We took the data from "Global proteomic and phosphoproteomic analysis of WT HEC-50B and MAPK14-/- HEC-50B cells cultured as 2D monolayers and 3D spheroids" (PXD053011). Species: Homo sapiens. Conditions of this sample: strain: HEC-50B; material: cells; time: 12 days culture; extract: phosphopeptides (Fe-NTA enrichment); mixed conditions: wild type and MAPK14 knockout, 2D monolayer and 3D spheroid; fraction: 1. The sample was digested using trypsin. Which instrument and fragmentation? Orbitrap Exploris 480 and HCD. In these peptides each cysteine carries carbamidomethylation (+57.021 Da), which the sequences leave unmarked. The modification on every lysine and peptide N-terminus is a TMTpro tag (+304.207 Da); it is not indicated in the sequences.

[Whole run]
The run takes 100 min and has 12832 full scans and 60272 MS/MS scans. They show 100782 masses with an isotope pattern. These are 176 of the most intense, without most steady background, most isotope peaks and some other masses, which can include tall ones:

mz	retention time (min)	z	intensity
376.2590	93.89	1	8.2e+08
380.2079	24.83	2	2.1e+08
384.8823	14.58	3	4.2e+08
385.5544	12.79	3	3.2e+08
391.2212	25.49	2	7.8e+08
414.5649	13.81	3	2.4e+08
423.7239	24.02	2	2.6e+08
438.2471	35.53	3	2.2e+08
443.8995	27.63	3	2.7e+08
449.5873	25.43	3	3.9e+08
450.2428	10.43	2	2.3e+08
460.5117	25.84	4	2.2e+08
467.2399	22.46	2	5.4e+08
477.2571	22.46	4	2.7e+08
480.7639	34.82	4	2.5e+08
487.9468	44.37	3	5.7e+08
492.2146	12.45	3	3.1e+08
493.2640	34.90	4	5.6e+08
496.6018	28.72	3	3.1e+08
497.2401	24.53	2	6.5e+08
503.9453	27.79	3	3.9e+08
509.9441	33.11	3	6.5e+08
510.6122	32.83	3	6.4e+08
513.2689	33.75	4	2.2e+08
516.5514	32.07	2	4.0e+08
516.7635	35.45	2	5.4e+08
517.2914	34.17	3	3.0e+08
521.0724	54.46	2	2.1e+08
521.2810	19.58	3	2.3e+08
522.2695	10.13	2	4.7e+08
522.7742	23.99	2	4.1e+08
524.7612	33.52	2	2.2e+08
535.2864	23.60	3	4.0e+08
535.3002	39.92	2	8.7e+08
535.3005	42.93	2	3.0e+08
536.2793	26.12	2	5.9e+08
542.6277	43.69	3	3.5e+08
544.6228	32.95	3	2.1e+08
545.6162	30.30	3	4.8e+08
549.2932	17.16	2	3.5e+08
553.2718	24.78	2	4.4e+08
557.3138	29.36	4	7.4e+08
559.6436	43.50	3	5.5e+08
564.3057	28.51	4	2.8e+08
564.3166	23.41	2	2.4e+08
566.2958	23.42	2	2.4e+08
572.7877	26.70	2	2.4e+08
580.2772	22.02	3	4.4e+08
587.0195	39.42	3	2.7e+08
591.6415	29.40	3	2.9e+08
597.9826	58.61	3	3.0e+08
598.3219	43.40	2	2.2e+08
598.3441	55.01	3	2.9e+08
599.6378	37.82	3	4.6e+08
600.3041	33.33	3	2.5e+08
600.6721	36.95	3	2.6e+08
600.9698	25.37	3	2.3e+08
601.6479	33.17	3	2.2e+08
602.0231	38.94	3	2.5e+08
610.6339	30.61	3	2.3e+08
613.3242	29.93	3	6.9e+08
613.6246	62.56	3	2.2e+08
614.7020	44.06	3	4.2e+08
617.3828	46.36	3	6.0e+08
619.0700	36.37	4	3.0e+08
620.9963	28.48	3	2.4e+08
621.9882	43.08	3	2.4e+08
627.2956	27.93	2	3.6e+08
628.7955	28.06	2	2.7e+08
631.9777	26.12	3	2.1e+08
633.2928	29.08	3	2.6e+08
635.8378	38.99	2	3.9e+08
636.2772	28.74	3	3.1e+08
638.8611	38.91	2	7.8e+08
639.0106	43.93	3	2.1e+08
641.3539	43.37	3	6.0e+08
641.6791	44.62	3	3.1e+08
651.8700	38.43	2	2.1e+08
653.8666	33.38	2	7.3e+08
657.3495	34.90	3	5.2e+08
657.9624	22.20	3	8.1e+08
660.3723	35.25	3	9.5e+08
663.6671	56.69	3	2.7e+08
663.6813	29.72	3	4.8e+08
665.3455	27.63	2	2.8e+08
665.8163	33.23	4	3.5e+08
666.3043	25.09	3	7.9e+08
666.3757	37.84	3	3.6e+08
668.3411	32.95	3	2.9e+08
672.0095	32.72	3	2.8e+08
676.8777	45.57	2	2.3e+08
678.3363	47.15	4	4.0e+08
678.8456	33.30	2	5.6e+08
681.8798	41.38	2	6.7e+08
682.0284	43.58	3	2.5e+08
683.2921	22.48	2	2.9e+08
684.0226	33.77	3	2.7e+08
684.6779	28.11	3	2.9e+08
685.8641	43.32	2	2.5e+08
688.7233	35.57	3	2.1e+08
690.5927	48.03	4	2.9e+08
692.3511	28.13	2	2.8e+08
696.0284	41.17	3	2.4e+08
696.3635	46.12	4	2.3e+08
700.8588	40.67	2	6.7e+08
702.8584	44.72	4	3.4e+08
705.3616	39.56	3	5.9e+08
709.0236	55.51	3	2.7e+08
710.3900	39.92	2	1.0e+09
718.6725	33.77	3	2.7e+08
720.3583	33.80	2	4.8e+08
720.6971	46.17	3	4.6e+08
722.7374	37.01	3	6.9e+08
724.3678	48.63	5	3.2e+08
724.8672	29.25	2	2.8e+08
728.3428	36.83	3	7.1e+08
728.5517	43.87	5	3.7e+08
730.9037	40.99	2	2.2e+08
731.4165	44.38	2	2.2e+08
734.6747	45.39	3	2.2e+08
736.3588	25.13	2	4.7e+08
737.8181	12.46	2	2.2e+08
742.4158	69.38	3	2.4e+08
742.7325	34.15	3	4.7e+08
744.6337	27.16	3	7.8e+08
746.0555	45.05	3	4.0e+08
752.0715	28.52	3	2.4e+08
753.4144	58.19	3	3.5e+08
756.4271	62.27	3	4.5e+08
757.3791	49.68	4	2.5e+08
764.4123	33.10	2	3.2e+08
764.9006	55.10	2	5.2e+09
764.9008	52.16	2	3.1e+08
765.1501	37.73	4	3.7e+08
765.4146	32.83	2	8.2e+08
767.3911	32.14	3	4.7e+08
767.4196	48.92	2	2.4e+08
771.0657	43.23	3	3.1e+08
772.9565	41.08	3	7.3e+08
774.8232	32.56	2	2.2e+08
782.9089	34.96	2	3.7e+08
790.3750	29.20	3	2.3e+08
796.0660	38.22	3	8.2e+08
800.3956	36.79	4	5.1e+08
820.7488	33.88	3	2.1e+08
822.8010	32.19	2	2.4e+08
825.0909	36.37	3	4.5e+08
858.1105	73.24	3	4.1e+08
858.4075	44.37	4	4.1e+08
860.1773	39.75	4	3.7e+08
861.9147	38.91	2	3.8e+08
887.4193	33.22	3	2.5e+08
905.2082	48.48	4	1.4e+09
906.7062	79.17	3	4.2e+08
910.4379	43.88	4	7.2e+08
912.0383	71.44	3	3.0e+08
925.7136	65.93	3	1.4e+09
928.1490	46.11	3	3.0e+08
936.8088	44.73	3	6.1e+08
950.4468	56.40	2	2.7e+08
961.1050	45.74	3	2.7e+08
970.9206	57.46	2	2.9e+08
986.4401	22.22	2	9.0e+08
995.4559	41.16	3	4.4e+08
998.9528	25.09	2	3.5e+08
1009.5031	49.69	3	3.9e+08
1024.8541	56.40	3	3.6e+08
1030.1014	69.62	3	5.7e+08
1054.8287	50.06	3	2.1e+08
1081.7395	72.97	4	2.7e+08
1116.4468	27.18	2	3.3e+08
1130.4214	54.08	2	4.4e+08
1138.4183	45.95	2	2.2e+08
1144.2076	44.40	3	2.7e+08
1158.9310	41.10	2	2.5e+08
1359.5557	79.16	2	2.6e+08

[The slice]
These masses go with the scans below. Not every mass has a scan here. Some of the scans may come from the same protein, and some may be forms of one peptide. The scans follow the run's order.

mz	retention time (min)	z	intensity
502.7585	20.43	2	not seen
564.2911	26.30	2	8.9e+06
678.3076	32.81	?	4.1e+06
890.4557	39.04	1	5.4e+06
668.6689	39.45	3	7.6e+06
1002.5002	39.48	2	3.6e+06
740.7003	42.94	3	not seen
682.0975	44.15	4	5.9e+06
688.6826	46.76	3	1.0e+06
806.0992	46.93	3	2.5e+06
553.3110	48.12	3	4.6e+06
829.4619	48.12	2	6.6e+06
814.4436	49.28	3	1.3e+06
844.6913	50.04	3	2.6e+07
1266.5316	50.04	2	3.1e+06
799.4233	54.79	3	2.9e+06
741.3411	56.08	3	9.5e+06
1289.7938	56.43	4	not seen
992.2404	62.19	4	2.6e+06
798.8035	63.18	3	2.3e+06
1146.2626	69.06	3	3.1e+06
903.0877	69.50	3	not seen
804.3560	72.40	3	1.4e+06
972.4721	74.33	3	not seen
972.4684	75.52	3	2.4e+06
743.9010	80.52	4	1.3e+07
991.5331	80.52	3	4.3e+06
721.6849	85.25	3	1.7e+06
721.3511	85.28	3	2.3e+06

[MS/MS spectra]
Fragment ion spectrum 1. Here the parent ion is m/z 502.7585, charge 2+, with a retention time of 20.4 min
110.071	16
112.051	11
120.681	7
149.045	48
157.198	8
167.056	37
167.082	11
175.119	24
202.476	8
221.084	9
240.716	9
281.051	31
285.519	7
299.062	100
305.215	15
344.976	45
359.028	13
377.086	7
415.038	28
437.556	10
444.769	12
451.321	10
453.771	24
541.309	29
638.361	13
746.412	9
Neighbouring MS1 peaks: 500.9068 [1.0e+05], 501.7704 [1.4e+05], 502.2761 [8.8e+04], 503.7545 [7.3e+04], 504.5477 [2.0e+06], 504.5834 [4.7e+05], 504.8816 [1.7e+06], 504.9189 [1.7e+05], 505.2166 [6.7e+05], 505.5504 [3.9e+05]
Suggested sequence: not identified

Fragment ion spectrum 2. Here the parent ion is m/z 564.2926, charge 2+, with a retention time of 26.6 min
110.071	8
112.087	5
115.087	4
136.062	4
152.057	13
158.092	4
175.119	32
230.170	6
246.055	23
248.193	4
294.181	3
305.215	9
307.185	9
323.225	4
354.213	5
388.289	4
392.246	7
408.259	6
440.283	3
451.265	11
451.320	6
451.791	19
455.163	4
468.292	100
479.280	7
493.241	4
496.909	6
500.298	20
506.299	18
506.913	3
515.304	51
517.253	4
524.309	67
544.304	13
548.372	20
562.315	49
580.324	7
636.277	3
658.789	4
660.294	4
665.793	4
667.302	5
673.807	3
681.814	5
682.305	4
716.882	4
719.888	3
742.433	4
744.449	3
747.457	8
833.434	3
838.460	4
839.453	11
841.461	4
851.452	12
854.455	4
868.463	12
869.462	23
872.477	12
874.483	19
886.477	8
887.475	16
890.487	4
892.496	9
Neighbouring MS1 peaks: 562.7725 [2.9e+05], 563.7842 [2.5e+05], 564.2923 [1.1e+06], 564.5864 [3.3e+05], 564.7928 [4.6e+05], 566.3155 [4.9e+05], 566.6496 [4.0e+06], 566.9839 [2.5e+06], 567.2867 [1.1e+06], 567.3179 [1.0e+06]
Suggested sequence: SST[Phospho]PPVR
Confidence: very likely
Assignments: [(112.087, "immonium R-NH3"), (158.092, "y(1)-NH3"), (175.119, "y(1)"), (294.181, "internal-PPV"), (305.215, "cleaved tag"), (354.213, "y(3)-NH3"), (392.246, "b(1)"), (451.265, "y(4)-NH3"), (468.292, "y(4)"), (479.280, "b(2)"), (515.304, "prec-H3PO4++"), (562.315, "b(3)-H3PO4"), (660.294, "b(3)")]

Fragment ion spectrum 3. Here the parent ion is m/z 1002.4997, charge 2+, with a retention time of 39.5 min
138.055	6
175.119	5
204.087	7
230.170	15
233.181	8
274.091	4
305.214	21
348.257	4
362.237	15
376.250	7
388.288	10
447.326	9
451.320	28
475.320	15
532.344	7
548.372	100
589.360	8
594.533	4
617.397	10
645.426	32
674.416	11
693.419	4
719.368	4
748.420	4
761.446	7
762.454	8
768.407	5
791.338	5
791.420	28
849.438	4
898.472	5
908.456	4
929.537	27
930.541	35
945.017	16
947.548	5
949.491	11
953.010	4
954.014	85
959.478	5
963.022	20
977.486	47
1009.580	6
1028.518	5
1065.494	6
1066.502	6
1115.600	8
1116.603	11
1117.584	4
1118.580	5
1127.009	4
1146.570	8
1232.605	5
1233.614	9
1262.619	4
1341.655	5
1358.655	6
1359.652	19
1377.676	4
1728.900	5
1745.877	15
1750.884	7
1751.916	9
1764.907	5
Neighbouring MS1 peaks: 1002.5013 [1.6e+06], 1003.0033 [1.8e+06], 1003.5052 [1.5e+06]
Suggested sequence: GLGGSDGEPASGS[Phospho]PK
Confidence: near certain
Assignments: [(305.214, "cleaved tag"), (362.237, "b(1)"), (447.326, "a(2)"), (451.320, "y(1)"), (475.320, "b(2)"), (532.344, "b(3)"), (548.372, "y(2)"), (589.360, "b(4)"), (617.397, "y(3)-H3PO4"), (674.416, "y(4)-H3PO4"), (761.446, "y(5)-H3PO4"), (791.420, "b(6)"), (929.537, "y(7)-H3PO4"), (949.491, "a(8)"), (959.478, "b(8)-H2O"), (977.486, "b(8)"), (1115.600, "y(9)-H3PO4"), (1116.603, "y(9)-H3PO4 isotope"), (1232.605, "b(11)"), (1358.655, "b(13)-H3PO4")]

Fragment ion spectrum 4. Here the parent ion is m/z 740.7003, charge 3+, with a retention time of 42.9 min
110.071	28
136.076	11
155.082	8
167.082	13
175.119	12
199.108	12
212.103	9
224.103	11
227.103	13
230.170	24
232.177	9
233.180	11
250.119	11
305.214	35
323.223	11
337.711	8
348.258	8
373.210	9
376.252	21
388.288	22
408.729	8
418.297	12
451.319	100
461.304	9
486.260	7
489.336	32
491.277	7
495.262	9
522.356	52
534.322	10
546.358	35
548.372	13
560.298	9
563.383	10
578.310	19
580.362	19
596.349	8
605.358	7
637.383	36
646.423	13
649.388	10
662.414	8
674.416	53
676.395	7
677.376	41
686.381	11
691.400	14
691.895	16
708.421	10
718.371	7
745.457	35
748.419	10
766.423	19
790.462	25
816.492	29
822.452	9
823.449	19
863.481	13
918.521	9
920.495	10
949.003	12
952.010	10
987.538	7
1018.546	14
Suggested sequence: ALGQAASDNS[Phospho]GPEDAK as its M+1 isotope
Confidence: very likely
Runners-up: ALGQAAS[Phospho]DNSGPEDAK as its M+1 isotope [long shot]
Localization is not certain.
Assignments, assuming the first: [(155.082, "internal-GP"), (199.108, "internal-PE-CO"), (227.103, "internal-PE"), (305.214, "cleaved tag"), (348.258, "a(1)"), (376.252, "b(1)"), (451.319, "y(1)"), (489.336, "b(2)"), (495.262, "y(7)-H3PO4++"), (522.356, "y(2)"), (546.358, "b(3)"), (637.383, "y(3)"), (646.423, "a(4)"), (674.416, "b(4)"), (745.457, "b(5)"), (748.419, "y(4)-H2O"), (766.423, "y(4)"), (816.492, "b(6)"), (863.481, "y(5)"), (920.495, "y(6)"), (1018.546, "b(8)")]

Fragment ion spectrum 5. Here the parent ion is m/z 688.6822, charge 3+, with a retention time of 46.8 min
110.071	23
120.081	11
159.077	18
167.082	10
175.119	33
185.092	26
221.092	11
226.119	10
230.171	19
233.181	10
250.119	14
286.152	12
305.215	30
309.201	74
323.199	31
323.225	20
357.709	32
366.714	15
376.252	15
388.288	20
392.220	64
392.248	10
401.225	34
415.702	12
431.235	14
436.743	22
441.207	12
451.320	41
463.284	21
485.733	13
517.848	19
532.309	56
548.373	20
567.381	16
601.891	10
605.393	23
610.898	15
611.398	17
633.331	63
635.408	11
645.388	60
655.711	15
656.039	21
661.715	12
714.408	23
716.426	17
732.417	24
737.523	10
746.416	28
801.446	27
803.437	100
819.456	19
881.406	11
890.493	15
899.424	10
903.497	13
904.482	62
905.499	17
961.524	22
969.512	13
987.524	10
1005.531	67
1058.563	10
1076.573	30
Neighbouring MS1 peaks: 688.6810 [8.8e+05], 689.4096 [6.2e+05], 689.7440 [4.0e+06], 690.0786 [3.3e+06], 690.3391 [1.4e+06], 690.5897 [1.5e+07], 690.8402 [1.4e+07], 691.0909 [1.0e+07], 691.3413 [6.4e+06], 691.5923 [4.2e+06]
Suggested sequence: SAS[Phospho]LSSAATTGLTTQQR
Confidence: near certain
Assignments: [(159.077, "internal-SA"), (175.119, "y(1)"), (286.152, "y(2)-NH3"), (305.215, "cleaved tag"), (392.248, "b(1)"), (431.235, "y(3)"), (463.284, "b(2)"), (532.309, "b(3)-H3PO4"), (633.331, "y(5)"), (645.388, "b(4)-H3PO4"), (732.417, "b(5)-H3PO4"), (746.416, "y(6)"), (803.437, "y(7)"), (819.456, "b(6)-H3PO4"), (890.493, "b(7)-H3PO4"), (899.424, "b(6)-H2O"), (904.482, "y(8)"), (961.524, "b(8)-H3PO4"), (987.524, "y(9)-H2O"), (1005.531, "y(9)"), (1058.563, "y(10)-H2O"), (1076.573, "y(10)")]

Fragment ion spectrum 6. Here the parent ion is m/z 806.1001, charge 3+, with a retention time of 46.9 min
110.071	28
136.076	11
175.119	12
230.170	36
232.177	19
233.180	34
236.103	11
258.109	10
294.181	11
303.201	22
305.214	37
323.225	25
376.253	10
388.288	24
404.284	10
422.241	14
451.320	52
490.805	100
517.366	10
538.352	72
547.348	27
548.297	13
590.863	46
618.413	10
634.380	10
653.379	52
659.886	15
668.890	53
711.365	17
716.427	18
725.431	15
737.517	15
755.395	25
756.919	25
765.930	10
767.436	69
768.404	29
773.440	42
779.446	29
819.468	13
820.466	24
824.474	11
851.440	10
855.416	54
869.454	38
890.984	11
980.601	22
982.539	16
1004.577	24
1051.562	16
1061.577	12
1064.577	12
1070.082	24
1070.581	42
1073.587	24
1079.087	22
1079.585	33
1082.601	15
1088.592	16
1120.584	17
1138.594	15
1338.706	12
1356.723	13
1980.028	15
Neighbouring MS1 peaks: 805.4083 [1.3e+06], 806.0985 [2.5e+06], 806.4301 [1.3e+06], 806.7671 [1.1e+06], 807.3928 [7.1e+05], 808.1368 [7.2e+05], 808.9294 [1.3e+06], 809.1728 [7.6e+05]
Suggested sequence: KQDLSSS[Phospho]LTDDSK
Confidence: near certain
Assignments: [(305.214, "cleaved tag"), (451.320, "y(1)"), (490.805, "b(3)++"), (538.352, "y(2)"), (547.348, "b(4)++"), (590.863, "b(5)++"), (634.380, "b(6)++"), (653.379, "y(3)"), (668.890, "b(7)-H3PO4++"), (725.431, "b(8)-H3PO4++"), (737.517, "b(1)"), (768.404, "y(4)"), (773.440, "prec-H3PO4+++"), (851.440, "y(5)-H2O"), (869.454, "y(5)"), (890.984, "b(11)-H3PO4++"), (980.601, "b(3)"), (982.539, "y(6)"), (1051.562, "y(7)-H3PO4"), (1138.594, "y(8)-H3PO4"), (1338.706, "y(10)-H3PO4")]

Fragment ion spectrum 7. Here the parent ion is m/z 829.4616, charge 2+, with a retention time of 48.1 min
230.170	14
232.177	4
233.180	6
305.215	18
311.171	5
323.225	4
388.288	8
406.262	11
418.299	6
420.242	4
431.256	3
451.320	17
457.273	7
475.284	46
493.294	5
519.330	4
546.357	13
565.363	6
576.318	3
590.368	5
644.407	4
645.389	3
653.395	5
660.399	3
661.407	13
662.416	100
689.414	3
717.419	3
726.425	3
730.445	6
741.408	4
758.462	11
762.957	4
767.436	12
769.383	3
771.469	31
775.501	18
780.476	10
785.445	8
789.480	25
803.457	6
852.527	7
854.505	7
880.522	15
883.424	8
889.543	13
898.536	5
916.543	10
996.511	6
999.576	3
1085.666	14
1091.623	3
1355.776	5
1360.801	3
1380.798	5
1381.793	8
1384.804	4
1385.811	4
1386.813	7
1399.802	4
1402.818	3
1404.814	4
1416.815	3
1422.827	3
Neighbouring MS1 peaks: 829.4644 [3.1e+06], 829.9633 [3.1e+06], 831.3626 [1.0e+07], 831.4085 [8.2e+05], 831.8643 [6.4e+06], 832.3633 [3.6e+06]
Suggested sequence: TS[Phospho]PVNLPNK
Confidence: near certain
Assignments: [(305.215, "cleaved tag"), (311.171, "internal-PVN"), (406.262, "b(1)"), (451.320, "y(1)"), (475.284, "b(2)-H3PO4"), (565.363, "y(2)"), (644.407, "y(3)-H2O"), (645.389, "y(3)-NH3"), (662.416, "y(3)"), (769.383, "b(4)"), (775.501, "y(4)"), (780.476, "prec-H3PO4++"), (785.445, "b(5)-H3PO4"), (883.424, "b(5)"), (889.543, "y(5)"), (898.536, "b(6)-H3PO4"), (996.511, "b(6)"), (1085.666, "y(7)")]

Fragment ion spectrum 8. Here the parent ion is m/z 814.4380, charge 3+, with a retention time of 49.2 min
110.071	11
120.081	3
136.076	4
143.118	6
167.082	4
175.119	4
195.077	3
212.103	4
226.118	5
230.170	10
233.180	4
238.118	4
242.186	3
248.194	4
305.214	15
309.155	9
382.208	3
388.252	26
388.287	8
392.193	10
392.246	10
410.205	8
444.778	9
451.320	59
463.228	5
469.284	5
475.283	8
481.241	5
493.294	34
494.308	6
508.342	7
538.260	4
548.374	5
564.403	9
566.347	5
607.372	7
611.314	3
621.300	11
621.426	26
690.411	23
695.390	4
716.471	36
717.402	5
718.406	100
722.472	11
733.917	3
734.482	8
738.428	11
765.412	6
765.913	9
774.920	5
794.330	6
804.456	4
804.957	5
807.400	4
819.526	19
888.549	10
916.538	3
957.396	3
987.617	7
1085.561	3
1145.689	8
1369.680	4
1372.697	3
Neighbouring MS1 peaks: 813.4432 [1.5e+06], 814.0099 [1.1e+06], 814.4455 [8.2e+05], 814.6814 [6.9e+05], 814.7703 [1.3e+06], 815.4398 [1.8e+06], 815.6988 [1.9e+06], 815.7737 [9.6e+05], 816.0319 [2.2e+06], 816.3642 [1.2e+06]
Suggested sequence: STPQPPNTAGTVS[Phospho]PTGIK
Confidence: near certain
Assignments: [(212.103, "internal-PN"), (226.118, "internal-PQ"), (305.214, "cleaved tag"), (309.155, "internal-PPN"), (392.246, "b(1)"), (410.205, "internal-PPNT"), (444.778, "y(6)-H3PO4++"), (451.320, "y(1)"), (475.283, "b(2)-H2O"), (481.241, "internal-PPNTA"), (493.294, "b(2)"), (494.308, "y(7)-H3PO4++"), (538.260, "internal-PPNTAG"), (564.403, "y(2)"), (621.426, "y(3)"), (690.411, "a(4)"), (718.406, "b(4)"), (722.472, "y(4)"), (819.526, "y(5)"), (888.549, "y(6)-H3PO4"), (987.617, "y(7)-H3PO4"), (1145.689, "y(9)-H3PO4")]

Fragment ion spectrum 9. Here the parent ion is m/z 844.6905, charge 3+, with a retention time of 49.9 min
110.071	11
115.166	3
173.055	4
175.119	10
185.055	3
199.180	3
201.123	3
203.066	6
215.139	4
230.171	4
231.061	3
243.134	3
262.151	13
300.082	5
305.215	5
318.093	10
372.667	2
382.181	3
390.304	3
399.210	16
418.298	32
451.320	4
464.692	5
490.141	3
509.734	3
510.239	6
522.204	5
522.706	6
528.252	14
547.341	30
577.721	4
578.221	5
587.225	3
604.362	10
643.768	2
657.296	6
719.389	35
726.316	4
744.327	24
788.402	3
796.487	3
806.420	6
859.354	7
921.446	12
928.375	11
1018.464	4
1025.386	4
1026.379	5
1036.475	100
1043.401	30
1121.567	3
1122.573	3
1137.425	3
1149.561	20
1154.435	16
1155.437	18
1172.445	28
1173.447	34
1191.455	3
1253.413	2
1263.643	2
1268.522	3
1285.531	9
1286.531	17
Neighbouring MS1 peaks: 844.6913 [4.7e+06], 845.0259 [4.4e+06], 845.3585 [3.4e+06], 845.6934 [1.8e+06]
Suggested sequence: LEGDSDDLLEDS[Phospho]DSEEHSR
Confidence: near certain
Assignments: [(110.071, "immonium H"), (173.055, "internal-GD"), (175.119, "y(1)"), (185.055, "internal-DS-H2O"), (203.066, "internal-DS"), (215.139, "internal-LE-CO"), (231.061, "internal-DD"), (243.134, "internal-LE"), (262.151, "y(2)"), (300.082, "internal-DSD-H2O"), (305.215, "cleaved tag"), (318.093, "internal-DSD"), (372.667, "y(6)++"), (382.181, "y(3)-NH3"), (390.304, "a(1)"), (399.210, "y(3)"), (418.298, "b(1)"), (464.692, "y(8)-H3PO4++"), (510.239, "y(4)-H2O"), (522.204, "y(9)-H3PO4++"), (528.252, "y(4)"), (547.341, "b(2)"), (604.362, "b(3)"), (657.296, "y(5)"), (719.389, "b(4)"), (726.316, "y(6)-H2O"), (744.327, "y(6)"), (806.420, "b(5)"), (859.354, "y(7)"), (921.446, "b(6)"), (928.375, "y(8)-H3PO4"), (1018.464, "b(7)-H2O"), (1036.475, "b(7)"), (1043.401, "y(9)-H3PO4"), (1121.567, "a(8)"), (1122.573, "a(8) isotope"), (1149.561, "b(8)"), (1172.445, "y(10)-H3PO4"), (1173.447, "y(10)-H3PO4 isotope"), (1285.531, "y(11)-H3PO4")]

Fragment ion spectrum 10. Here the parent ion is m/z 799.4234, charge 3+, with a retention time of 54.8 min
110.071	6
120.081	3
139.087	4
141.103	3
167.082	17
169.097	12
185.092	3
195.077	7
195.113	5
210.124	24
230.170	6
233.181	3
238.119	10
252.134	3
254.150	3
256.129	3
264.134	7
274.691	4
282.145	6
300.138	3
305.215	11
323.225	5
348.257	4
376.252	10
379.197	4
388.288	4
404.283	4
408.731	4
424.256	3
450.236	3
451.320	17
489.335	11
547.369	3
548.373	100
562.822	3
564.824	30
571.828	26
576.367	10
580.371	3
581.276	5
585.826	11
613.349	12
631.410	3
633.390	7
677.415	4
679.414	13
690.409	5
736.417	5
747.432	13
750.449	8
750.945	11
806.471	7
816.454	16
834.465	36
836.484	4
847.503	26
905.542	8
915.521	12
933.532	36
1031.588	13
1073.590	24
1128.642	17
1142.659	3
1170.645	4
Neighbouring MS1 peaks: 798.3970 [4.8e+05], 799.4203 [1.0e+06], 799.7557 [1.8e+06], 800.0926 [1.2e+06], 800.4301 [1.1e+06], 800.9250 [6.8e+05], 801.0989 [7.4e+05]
Suggested sequence: ALSGGGSVAS[Phospho]PPPSPAMPK
Confidence: near certain
Assignments: [(141.103, "internal-PA-CO"), (167.082, "internal-PS-H2O"), (169.097, "internal-PA"), (185.092, "internal-PS"), (195.113, "internal-PP"), (238.119, "internal-SPA-H2O"), (256.129, "internal-SPA"), (264.134, "internal-PPS-H2O"), (274.691, "y(2)++"), (282.145, "internal-PPS"), (300.138, "internal-PAM"), (305.215, "cleaved tag"), (348.257, "a(1)"), (376.252, "b(1)"), (379.197, "internal-PPPS"), (424.256, "y(5)++"), (450.236, "internal-PPSPA"), (451.320, "y(1)"), (489.335, "b(2)"), (548.373, "y(2)"), (564.824, "y(8)++"), (576.367, "b(3)"), (581.276, "internal-PPSPAM"), (613.349, "y(9)++"), (633.390, "b(4)"), (679.414, "y(3)"), (690.409, "b(5)"), (747.432, "b(6)"), (750.449, "y(4)"), (806.471, "a(7)"), (816.454, "b(7)-H2O"), (834.465, "b(7)"), (847.503, "y(5)"), (905.542, "a(8)"), (915.521, "b(8)-H2O"), (933.532, "b(8)"), (1031.588, "y(7)"), (1073.590, "b(10)-H3PO4"), (1128.642, "y(8)"), (1170.645, "b(11)-H3PO4")]

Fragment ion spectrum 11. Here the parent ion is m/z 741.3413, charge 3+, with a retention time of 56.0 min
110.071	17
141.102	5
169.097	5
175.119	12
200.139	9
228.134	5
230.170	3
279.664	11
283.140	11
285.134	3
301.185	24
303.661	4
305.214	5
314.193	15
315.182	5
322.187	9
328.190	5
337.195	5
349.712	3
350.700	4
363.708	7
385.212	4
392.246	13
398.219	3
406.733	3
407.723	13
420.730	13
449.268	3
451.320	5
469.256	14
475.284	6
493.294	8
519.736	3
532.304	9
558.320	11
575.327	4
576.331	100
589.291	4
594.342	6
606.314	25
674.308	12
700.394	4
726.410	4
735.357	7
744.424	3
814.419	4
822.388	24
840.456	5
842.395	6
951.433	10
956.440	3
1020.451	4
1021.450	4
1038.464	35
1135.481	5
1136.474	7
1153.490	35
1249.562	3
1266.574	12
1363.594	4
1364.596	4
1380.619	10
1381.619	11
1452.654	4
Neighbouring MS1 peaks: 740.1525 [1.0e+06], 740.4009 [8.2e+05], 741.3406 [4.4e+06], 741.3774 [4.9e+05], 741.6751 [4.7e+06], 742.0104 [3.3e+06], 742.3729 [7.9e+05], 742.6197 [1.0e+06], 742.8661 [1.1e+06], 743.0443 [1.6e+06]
Suggested sequence: STT[Phospho]PANLDSESEHFFR
Confidence: near certain
Assignments: [(110.071, "immonium H"), (141.102, "internal-PA-CO"), (169.097, "internal-PA"), (175.119, "y(1)"), (200.139, "internal-NL-CO"), (228.134, "internal-NL"), (283.140, "internal-PAN"), (285.134, "internal-HF"), (303.661, "y(4)++"), (305.214, "cleaved tag"), (322.187, "y(2)"), (392.246, "b(1)"), (469.256, "y(3)"), (475.284, "b(2)-H2O"), (493.294, "b(2)"), (519.736, "y(8)++"), (576.331, "b(3)-H3PO4"), (589.291, "y(4)-NH3"), (606.314, "y(4)"), (674.308, "b(3)"), (735.357, "y(5)"), (744.424, "b(5)-H3PO4"), (822.388, "y(6)"), (842.395, "b(5)"), (951.433, "y(7)"), (956.440, "b(6)"), (1020.451, "y(8)-H2O"), (1021.450, "y(8)-H2O isotope"), (1038.464, "y(8)"), (1135.481, "y(9)-H2O"), (1136.474, "y(9)-NH3"), (1153.490, "y(9)"), (1266.574, "y(10)"), (1363.594, "y(11)-NH3"), (1364.596, "y(11)-NH3 isotope"), (1380.619, "y(11)"), (1381.619, "y(11) isotope")]

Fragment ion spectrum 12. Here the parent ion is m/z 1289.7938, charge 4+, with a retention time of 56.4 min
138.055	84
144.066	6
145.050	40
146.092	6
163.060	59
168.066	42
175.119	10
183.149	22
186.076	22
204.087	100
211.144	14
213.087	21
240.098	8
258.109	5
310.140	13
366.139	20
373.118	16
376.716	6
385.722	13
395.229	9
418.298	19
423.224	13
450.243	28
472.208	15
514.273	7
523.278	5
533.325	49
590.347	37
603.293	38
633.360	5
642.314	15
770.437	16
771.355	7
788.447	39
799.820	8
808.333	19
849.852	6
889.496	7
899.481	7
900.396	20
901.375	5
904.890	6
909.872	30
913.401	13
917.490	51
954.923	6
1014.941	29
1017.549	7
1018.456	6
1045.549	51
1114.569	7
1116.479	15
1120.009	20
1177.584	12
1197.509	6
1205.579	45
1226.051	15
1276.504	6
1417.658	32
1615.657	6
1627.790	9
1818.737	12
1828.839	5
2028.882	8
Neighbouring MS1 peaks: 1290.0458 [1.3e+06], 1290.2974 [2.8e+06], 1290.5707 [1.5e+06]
Suggested sequence: not identified

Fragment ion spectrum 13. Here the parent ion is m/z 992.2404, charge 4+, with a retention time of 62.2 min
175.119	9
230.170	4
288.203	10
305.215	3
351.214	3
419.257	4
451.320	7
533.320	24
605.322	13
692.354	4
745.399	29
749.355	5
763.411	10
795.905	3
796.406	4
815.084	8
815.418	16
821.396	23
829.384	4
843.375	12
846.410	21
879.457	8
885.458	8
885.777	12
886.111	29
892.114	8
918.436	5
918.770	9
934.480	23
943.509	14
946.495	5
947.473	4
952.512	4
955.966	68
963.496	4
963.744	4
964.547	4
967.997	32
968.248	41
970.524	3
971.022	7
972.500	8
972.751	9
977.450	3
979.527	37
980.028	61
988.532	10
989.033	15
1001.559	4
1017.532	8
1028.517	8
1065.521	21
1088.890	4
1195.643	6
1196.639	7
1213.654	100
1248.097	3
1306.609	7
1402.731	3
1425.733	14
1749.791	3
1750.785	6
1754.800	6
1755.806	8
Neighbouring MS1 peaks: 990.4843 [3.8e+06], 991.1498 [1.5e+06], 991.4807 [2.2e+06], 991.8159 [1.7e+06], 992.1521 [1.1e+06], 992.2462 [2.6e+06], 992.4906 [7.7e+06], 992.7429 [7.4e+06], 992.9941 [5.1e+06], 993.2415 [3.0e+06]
Suggested sequence: NADSELMPPPPERGDPPRLS[Phospho]PDPVAGSAVSQELR
Confidence: very likely
Assignments: [(175.119, "y(1)"), (288.203, "y(2)"), (305.215, "cleaved tag"), (351.214, "internal-PPR"), (419.257, "b(1)"), (605.322, "b(3)"), (692.354, "b(4)"), (821.396, "b(5)"), (918.436, "b(22)+++"), (918.770, "b(22)+++ isotope"), (934.480, "b(6)"), (946.495, "y(9)"), (955.966, "b(15)++"), (979.527, "y(19)-H3PO4++"), (980.028, "y(19)-H3PO4++ isotope"), (1017.532, "y(10)"), (1028.517, "y(19)++"), (1065.521, "b(7)"), (1195.643, "y(12)-H2O"), (1196.639, "y(12)-H2O isotope"), (1213.654, "y(12)"), (1248.097, "y(23)-H2O++"), (1425.733, "y(14)")]

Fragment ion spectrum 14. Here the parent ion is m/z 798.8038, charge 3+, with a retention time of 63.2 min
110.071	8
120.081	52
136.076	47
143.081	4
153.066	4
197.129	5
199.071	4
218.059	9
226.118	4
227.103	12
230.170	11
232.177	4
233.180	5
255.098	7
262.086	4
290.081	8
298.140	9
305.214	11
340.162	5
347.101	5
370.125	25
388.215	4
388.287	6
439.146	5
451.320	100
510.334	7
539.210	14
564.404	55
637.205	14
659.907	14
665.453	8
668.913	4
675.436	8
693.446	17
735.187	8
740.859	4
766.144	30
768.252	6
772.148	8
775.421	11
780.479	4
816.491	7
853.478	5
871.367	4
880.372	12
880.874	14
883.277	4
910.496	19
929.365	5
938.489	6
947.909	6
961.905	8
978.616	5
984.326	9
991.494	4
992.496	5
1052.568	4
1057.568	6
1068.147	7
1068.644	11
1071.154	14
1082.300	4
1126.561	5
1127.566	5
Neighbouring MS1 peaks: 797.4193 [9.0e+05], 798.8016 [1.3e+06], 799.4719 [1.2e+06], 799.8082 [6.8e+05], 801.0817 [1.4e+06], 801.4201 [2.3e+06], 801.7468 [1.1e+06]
Suggested sequence: RKGS[Phospho]LADVVDTLK
Confidence: near certain
Assignments: [(305.214, "cleaved tag"), (451.320, "y(1)"), (510.334, "b(4)-H3PO4++"), (564.404, "y(2)"), (659.907, "b(7)-H3PO4++"), (665.453, "y(3)"), (766.144, "prec-H3PO4+++"), (780.479, "y(4)"), (816.491, "b(10)-H3PO4++"), (978.616, "y(6)")]

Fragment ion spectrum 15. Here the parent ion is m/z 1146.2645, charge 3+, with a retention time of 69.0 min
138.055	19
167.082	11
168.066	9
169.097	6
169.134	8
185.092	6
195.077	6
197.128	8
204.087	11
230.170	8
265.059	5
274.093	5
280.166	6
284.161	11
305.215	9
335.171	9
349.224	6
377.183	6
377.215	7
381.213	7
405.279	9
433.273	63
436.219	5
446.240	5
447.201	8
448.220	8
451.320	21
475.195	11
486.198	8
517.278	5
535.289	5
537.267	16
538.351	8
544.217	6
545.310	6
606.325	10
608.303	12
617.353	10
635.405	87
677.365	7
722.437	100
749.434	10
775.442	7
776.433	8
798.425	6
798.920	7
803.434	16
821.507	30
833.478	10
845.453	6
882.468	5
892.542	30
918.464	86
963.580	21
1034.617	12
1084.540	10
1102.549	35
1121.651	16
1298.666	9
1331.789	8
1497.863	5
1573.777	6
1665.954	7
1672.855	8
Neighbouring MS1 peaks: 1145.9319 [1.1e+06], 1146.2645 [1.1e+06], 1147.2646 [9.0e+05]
Suggested sequence: unidentified

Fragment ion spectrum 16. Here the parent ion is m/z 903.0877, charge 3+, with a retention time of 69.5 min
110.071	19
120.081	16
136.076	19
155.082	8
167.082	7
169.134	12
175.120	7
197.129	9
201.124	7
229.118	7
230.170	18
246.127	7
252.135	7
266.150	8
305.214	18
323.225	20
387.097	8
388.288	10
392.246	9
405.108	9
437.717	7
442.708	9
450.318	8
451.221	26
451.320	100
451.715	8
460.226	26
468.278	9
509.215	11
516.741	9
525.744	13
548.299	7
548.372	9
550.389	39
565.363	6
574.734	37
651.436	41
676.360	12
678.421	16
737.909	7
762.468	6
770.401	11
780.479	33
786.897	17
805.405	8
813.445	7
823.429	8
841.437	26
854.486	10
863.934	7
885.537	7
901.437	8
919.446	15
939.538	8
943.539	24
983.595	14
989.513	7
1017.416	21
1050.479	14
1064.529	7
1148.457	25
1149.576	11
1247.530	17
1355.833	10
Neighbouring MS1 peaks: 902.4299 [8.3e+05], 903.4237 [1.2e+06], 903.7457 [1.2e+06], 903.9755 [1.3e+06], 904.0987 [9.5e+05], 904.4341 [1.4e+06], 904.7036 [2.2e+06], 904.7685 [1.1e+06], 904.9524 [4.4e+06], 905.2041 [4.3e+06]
Suggested sequence: SSS[Phospho]QENMVEDCLYETVK
Confidence: toss-up
Runners-up: SS[Phospho]SQENMVEDCLYETVK [toss-up]
Localization is not certain.
Assignments, assuming the first: [(136.076, "immonium Y"), (201.124, "internal-TV"), (229.118, "internal-VE"), (305.214, "cleaved tag"), (387.097, "internal-EDC-H2O"), (392.246, "b(1)"), (405.108, "internal-EDC"), (451.320, "y(1)"), (548.299, "b(3)-H3PO4"), (550.389, "y(2)"), (651.436, "y(3)"), (676.360, "b(4)-H3PO4"), (762.468, "y(4)-H2O"), (780.479, "y(4)"), (805.405, "b(5)-H3PO4"), (919.446, "b(6)-H3PO4"), (943.539, "y(5)"), (1017.416, "b(6)"), (1050.479, "b(7)-H3PO4"), (1148.457, "b(7)"), (1247.530, "b(8)")]

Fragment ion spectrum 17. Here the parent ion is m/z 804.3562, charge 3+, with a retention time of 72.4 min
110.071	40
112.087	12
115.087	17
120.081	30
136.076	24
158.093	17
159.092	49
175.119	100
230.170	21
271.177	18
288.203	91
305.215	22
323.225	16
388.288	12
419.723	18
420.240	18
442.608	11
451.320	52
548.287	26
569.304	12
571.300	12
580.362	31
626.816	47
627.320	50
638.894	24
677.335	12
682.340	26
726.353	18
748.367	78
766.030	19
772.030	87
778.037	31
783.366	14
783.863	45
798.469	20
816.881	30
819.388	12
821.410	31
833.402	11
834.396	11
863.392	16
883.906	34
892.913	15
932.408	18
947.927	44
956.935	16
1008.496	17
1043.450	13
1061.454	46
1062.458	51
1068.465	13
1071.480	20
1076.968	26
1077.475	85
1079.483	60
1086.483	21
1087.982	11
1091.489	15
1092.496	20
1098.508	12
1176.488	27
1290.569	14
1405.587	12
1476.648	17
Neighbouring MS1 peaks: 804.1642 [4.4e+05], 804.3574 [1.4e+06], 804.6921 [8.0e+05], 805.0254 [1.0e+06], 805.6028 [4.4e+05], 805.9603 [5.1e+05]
Suggested sequence: DFDRWLDES[Phospho]DAEMELR
Confidence: near certain
Assignments: [(112.087, "immonium R-NH3"), (120.081, "immonium F"), (158.093, "y(1)-NH3"), (159.092, "immonium W"), (175.119, "y(1)"), (271.177, "y(2)-NH3"), (288.203, "y(2)"), (305.215, "cleaved tag"), (419.723, "b(4)++"), (420.240, "b(1)"), (548.287, "y(4)"), (569.304, "b(6)++"), (571.300, "internal-DRWL"), (626.816, "b(7)++"), (627.320, "b(7)++ isotope"), (677.335, "y(5)"), (682.340, "b(3)"), (748.367, "y(6)"), (783.366, "b(10)-H3PO4++"), (821.410, "b(4)-NH3"), (863.392, "y(7)"), (1061.454, "y(9)-H3PO4"), (1062.458, "y(9)-H3PO4 isotope"), (1176.488, "y(10)-H3PO4")]

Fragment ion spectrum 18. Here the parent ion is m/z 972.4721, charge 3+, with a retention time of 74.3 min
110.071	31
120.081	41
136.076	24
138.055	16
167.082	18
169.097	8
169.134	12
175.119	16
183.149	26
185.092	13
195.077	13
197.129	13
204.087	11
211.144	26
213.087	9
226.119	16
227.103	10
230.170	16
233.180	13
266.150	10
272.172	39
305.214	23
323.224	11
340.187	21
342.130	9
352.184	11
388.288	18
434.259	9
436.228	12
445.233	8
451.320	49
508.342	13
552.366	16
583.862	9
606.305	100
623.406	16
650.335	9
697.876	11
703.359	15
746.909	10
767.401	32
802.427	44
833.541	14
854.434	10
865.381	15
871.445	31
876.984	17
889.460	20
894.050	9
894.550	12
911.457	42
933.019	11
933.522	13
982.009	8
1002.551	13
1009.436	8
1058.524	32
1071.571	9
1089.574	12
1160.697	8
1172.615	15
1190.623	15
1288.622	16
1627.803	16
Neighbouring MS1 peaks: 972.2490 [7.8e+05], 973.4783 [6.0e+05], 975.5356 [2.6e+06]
Suggested sequence: EGDPVSLSTPLETEFGSPSELS[Phospho]PR
Confidence: very likely
Runners-up: EGDPVSLSTPLETEFGSPS[Phospho]ELSPR [long shot]
Localization is not certain.
Assignments, assuming the first: [(120.081, "immonium F"), (167.082, "internal-SP-H2O"), (169.134, "internal-PV-CO"), (175.119, "y(1)"), (183.149, "internal-PL-CO"), (185.092, "internal-SP"), (197.129, "internal-PV"), (211.144, "internal-PL"), (213.087, "internal-DP"), (272.172, "y(2)"), (305.214, "cleaved tag"), (340.187, "internal-PLE"), (434.259, "b(1)"), (606.305, "b(3)"), (703.359, "b(4)"), (767.401, "y(7)-H3PO4"), (802.427, "b(5)"), (854.434, "y(8)-H3PO4"), (865.381, "y(7)"), (871.445, "b(6)-H2O"), (889.460, "b(6)"), (911.457, "y(9)-H3PO4"), (1002.551, "b(7)"), (1009.436, "y(9)"), (1058.524, "y(10)-H3PO4"), (1071.571, "b(8)-H2O"), (1089.574, "b(8)"), (1172.615, "b(9)-H2O"), (1190.623, "b(9)"), (1288.622, "y(12)-H3PO4"), (1627.803, "y(15)-H3PO4")]

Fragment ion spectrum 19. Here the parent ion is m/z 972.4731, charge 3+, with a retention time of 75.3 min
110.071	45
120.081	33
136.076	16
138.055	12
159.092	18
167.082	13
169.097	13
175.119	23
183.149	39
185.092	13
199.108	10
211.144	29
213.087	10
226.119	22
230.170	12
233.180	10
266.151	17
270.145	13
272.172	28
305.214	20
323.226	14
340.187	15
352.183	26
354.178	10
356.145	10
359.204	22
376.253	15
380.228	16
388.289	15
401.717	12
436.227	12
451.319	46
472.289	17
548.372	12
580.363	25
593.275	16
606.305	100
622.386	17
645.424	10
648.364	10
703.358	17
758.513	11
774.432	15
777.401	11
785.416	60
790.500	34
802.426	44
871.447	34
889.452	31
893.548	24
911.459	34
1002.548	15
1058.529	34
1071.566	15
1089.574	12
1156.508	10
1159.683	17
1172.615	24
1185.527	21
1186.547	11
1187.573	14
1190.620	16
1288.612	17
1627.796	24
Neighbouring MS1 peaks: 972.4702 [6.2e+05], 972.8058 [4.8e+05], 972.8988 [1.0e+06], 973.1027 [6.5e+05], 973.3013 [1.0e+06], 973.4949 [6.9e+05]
The same precursor as scan 18. A modification may sit on another residue here, which would move the fragments between the two sites. The peaks in common include that scan's b(4), b(5), b(6), b(7), b(8), b(9), y(1) and y(2).
Suggested sequence: EGDPVSLSTPLETEFGS[Phospho]PSELSPR
Confidence: very likely
Assignments: [(120.081, "immonium F"), (167.082, "internal-PS-H2O"), (175.119, "y(1)"), (183.149, "internal-PL-CO"), (185.092, "internal-PS"), (199.108, "internal-TP"), (211.144, "internal-PL"), (213.087, "internal-DP"), (272.172, "y(2)"), (305.214, "cleaved tag"), (340.187, "internal-PLE"), (359.204, "y(3)"), (472.289, "y(4)"), (606.305, "b(3)"), (703.358, "b(4)"), (774.432, "a(5)"), (785.416, "y(7)"), (802.426, "b(5)"), (871.447, "b(6)-H2O"), (889.452, "b(6)"), (911.459, "y(9)-H3PO4"), (1002.548, "b(7)"), (1058.529, "y(10)-H3PO4"), (1071.566, "b(8)-H2O"), (1089.574, "b(8)"), (1156.508, "y(10)"), (1172.615, "b(9)-H2O"), (1187.573, "y(11)-H3PO4"), (1190.620, "b(9)"), (1288.612, "y(12)-H3PO4"), (1627.796, "y(15)-H3PO4")]

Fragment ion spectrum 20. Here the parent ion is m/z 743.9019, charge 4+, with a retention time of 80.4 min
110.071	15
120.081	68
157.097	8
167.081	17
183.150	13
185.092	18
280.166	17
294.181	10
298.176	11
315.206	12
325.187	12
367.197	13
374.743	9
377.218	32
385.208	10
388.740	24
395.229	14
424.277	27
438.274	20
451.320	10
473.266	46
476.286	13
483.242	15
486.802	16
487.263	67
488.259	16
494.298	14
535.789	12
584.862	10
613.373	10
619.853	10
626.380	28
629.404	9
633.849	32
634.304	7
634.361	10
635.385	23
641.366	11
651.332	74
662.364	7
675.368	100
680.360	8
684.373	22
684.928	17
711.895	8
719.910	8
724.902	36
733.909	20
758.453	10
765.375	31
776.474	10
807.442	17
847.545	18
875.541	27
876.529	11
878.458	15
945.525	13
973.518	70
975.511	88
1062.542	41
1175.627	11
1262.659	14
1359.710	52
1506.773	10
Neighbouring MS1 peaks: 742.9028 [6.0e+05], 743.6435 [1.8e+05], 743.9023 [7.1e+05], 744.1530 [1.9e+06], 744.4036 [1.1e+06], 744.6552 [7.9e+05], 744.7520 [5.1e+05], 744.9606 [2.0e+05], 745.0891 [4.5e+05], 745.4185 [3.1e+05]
Suggested sequence: RVS[Phospho]FVPPVTVFPSLSPLNPAHNGR
Confidence: near certain
Assignments: [(110.071, "immonium H"), (120.081, "immonium F"), (157.097, "internal-PS-CO"), (167.081, "internal-PS-H2O"), (185.092, "internal-PS"), (280.166, "internal-PVT-H2O"), (294.181, "internal-VPP"), (298.176, "internal-PVT"), (315.206, "b(3)-H3PO4++"), (325.187, "internal-PLN"), (385.208, "internal-PSLS"), (388.740, "b(4)-H3PO4++"), (395.229, "internal-PPVT"), (438.274, "b(5)-H3PO4++"), (483.242, "y(4)"), (486.802, "b(6)-H3PO4++"), (487.263, "b(5)++"), (488.259, "y(9)++"), (494.298, "internal-PPVTV"), (535.789, "b(6)++"), (584.862, "b(8)-H3PO4++"), (629.404, "b(3)-H3PO4"), (633.849, "b(8)++"), (634.304, "y(6)-NH3"), (635.385, "b(9)-H3PO4++"), (641.366, "internal-PPVTVF"), (651.332, "y(6)"), (675.368, "b(9)-H2O++"), (680.360, "y(13)++"), (684.373, "b(9)++"), (724.902, "b(10)-H2O++"), (733.909, "b(10)++"), (758.453, "b(11)-H3PO4++"), (765.375, "y(7)"), (776.474, "b(4)-H3PO4"), (807.442, "b(11)++"), (875.541, "b(5)-H3PO4"), (878.458, "y(8)"), (945.525, "a(5)"), (973.518, "b(5)"), (975.511, "y(9)"), (1062.542, "y(10)"), (1175.627, "y(11)"), (1262.659, "y(12)"), (1359.710, "y(13)"), (1506.773, "y(14)")]

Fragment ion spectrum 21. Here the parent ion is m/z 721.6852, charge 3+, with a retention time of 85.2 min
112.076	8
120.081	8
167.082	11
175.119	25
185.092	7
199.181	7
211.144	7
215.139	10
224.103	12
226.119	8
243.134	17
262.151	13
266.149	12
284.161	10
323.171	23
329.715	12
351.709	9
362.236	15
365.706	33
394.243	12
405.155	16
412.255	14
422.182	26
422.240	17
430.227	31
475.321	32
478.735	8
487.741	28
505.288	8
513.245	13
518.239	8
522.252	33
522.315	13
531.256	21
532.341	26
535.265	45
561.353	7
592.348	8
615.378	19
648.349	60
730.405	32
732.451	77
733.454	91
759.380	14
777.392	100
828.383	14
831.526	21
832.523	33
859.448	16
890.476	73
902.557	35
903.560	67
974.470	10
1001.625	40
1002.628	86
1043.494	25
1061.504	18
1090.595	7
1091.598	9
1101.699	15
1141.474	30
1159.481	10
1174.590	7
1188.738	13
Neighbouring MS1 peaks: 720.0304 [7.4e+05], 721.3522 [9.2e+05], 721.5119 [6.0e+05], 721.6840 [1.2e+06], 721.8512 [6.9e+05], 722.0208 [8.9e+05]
Suggested sequence: GLGT[Phospho]DEDSLIEIICSR as its M+1 isotope
Confidence: near certain
Assignments: [(175.119, "y(1)"), (215.139, "internal-IE-CO"), (243.134, "internal-IE"), (262.151, "y(2)"), (362.236, "b(1)"), (405.155, "y(3)-NH3"), (422.182, "y(3)"), (475.321, "b(2)"), (518.239, "y(4)-NH3"), (532.341, "b(3)"), (535.265, "y(4)"), (615.378, "b(4)-H3PO4"), (648.349, "y(5)"), (730.405, "b(5)-H3PO4"), (759.380, "y(6)-H2O"), (777.392, "y(6)"), (828.383, "b(5)"), (859.448, "b(6)-H3PO4"), (890.476, "y(7)"), (974.470, "b(7)-H3PO4"), (1061.504, "b(8)-H3PO4"), (1090.595, "y(9)"), (1091.598, "y(9) isotope"), (1141.474, "b(8)-H2O"), (1159.481, "b(8)"), (1174.590, "b(9)-H3PO4")]

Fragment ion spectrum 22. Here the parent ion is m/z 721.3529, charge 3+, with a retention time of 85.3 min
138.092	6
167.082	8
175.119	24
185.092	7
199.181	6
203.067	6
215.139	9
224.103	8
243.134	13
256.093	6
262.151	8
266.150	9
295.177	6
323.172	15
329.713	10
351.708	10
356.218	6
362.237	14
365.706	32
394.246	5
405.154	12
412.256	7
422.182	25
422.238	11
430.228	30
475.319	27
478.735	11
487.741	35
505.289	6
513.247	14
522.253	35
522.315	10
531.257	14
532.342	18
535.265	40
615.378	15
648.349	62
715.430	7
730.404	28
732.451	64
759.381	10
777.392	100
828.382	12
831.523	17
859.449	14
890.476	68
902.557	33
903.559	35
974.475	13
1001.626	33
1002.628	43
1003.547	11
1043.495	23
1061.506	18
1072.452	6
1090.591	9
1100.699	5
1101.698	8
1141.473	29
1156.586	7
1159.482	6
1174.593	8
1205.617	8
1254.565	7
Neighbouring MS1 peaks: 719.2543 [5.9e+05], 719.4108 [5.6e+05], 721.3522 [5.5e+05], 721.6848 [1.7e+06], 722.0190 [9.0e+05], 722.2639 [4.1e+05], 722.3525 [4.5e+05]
Suggested sequence: GLGT[Phospho]DEDSLIEIICSR
Confidence: near certain
Assignments: [(175.119, "y(1)"), (203.067, "internal-DS"), (215.139, "internal-IE-CO"), (243.134, "internal-IE"), (262.151, "y(2)"), (356.218, "internal-LIE"), (362.237, "b(1)"), (405.154, "y(3)-NH3"), (422.182, "y(3)"), (475.319, "b(2)"), (532.342, "b(3)"), (535.265, "y(4)"), (615.378, "b(4)-H3PO4"), (648.349, "y(5)"), (730.404, "b(5)-H3PO4"), (759.381, "y(6)-H2O"), (777.392, "y(6)"), (828.382, "b(5)"), (859.449, "b(6)-H3PO4"), (890.476, "y(7)"), (974.475, "b(7)-H3PO4"), (1061.506, "b(8)-H3PO4"), (1072.452, "b(7)"), (1090.591, "y(9)"), (1141.473, "b(8)-H2O"), (1159.482, "b(8)"), (1174.593, "b(9)-H3PO4"), (1205.617, "y(10)"), (1254.565, "b(9)-H2O")]

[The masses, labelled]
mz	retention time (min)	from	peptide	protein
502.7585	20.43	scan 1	unassigned	-
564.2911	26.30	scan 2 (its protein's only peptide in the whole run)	SST[Phospho]PPVR	PCNX3 (rests on one peptide)
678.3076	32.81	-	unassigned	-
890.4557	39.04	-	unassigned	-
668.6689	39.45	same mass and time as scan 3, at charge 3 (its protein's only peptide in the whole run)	GLGGSDGEPASGS[Phospho]PK	PCNX3 (rests on one peptide)
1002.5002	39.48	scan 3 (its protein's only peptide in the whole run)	GLGGSDGEPASGS[Phospho]PK	PCNX3 (rests on one peptide)
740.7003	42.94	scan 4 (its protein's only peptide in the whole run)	ALGQAASDNS[Phospho]GPEDAK as its M+1 isotope (site uncertain)	NOMO1 (or a close relative) (rests on one peptide)
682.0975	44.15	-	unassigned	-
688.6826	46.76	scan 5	SAS[Phospho]LSSAATTGLTTQQR	BIRC6
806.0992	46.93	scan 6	KQDLSSS[Phospho]LTDDSK	BIRC6
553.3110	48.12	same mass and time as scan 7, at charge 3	TS[Phospho]PVNLPNK	SOX6
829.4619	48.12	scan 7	TS[Phospho]PVNLPNK	SOX6
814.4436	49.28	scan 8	STPQPPNTAGTVS[Phospho]PTGIK	SOX6
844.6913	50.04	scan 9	LEGDSDDLLEDS[Phospho]DSEEHSR	BIRC6
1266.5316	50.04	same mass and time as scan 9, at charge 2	LEGDSDDLLEDS[Phospho]DSEEHSR	BIRC6
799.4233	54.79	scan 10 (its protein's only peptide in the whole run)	ALSGGGSVAS[Phospho]PPPSPAMPK	GIGYF1 (rests on one peptide)
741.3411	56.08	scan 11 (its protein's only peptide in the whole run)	STT[Phospho]PANLDSESEHFFR	ATM (rests on one peptide)
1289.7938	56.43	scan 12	unassigned	-
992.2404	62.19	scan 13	NADSELMPPPPERGDPPRLS[Phospho]PDPVAGSAVSQELR	WRAP53
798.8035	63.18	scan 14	RKGS[Phospho]LADVVDTLK	SOX6 (or a close relative)
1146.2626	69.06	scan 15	unassigned	-
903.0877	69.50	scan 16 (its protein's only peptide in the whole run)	SSS[Phospho]QENMVEDCLYETVK (site uncertain)	PAG1 (rests on one peptide)
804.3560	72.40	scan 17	DFDRWLDES[Phospho]DAEMELR	HACD3
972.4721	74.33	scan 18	EGDPVSLSTPLETEFGSPSELS[Phospho]PR (site uncertain)	WRAP53
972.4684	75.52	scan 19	EGDPVSLSTPLETEFGS[Phospho]PSELSPR	WRAP53
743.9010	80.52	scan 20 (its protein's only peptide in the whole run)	RVS[Phospho]FVPPVTVFPSLSPLNPAHNGR	MUC5B (rests on one peptide)
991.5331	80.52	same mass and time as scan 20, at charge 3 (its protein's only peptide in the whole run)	RVS[Phospho]FVPPVTVFPSLSPLNPAHNGR	MUC5B (rests on one peptide)
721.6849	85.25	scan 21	GLGT[Phospho]DEDSLIEIICSR as its M+1 isotope	ANXA2 (or a close relative)
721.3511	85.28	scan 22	GLGT[Phospho]DEDSLIEIICSR	ANXA2 (or a close relative)

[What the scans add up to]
- Scans 2 and 3: 2 peptides of Pecanex-like protein 3 (PCNX3, Q9H6A9). These scans cover residues 127-133 and 1943-1957 of its 2034 residues.
- Scans 5, 6 and 9: 3 peptides of Dual E2 ubiquitin-conjugating enzyme/E3 ubiquitin-protein ligase BIRC6 (BIRC6, Q9NR09). These scans cover residues 469-487, 3585-3597 and 3740-3756 of its 4857 residues.
- Scans 7, 8 and 14: 3 peptides of Transcription factor SOX-6 (SOX6, P35712). These scans cover residues 123-135, 387-404 and 453-461 of its 828 residues. 1 of the peptides could also come from a close relative.
- Scans 13, 18 and 19: 2 peptides of Telomerase Cajal body protein 1 (WRAP53, Q9BUR4). These scans cover residues 35-92 of its 548 residues.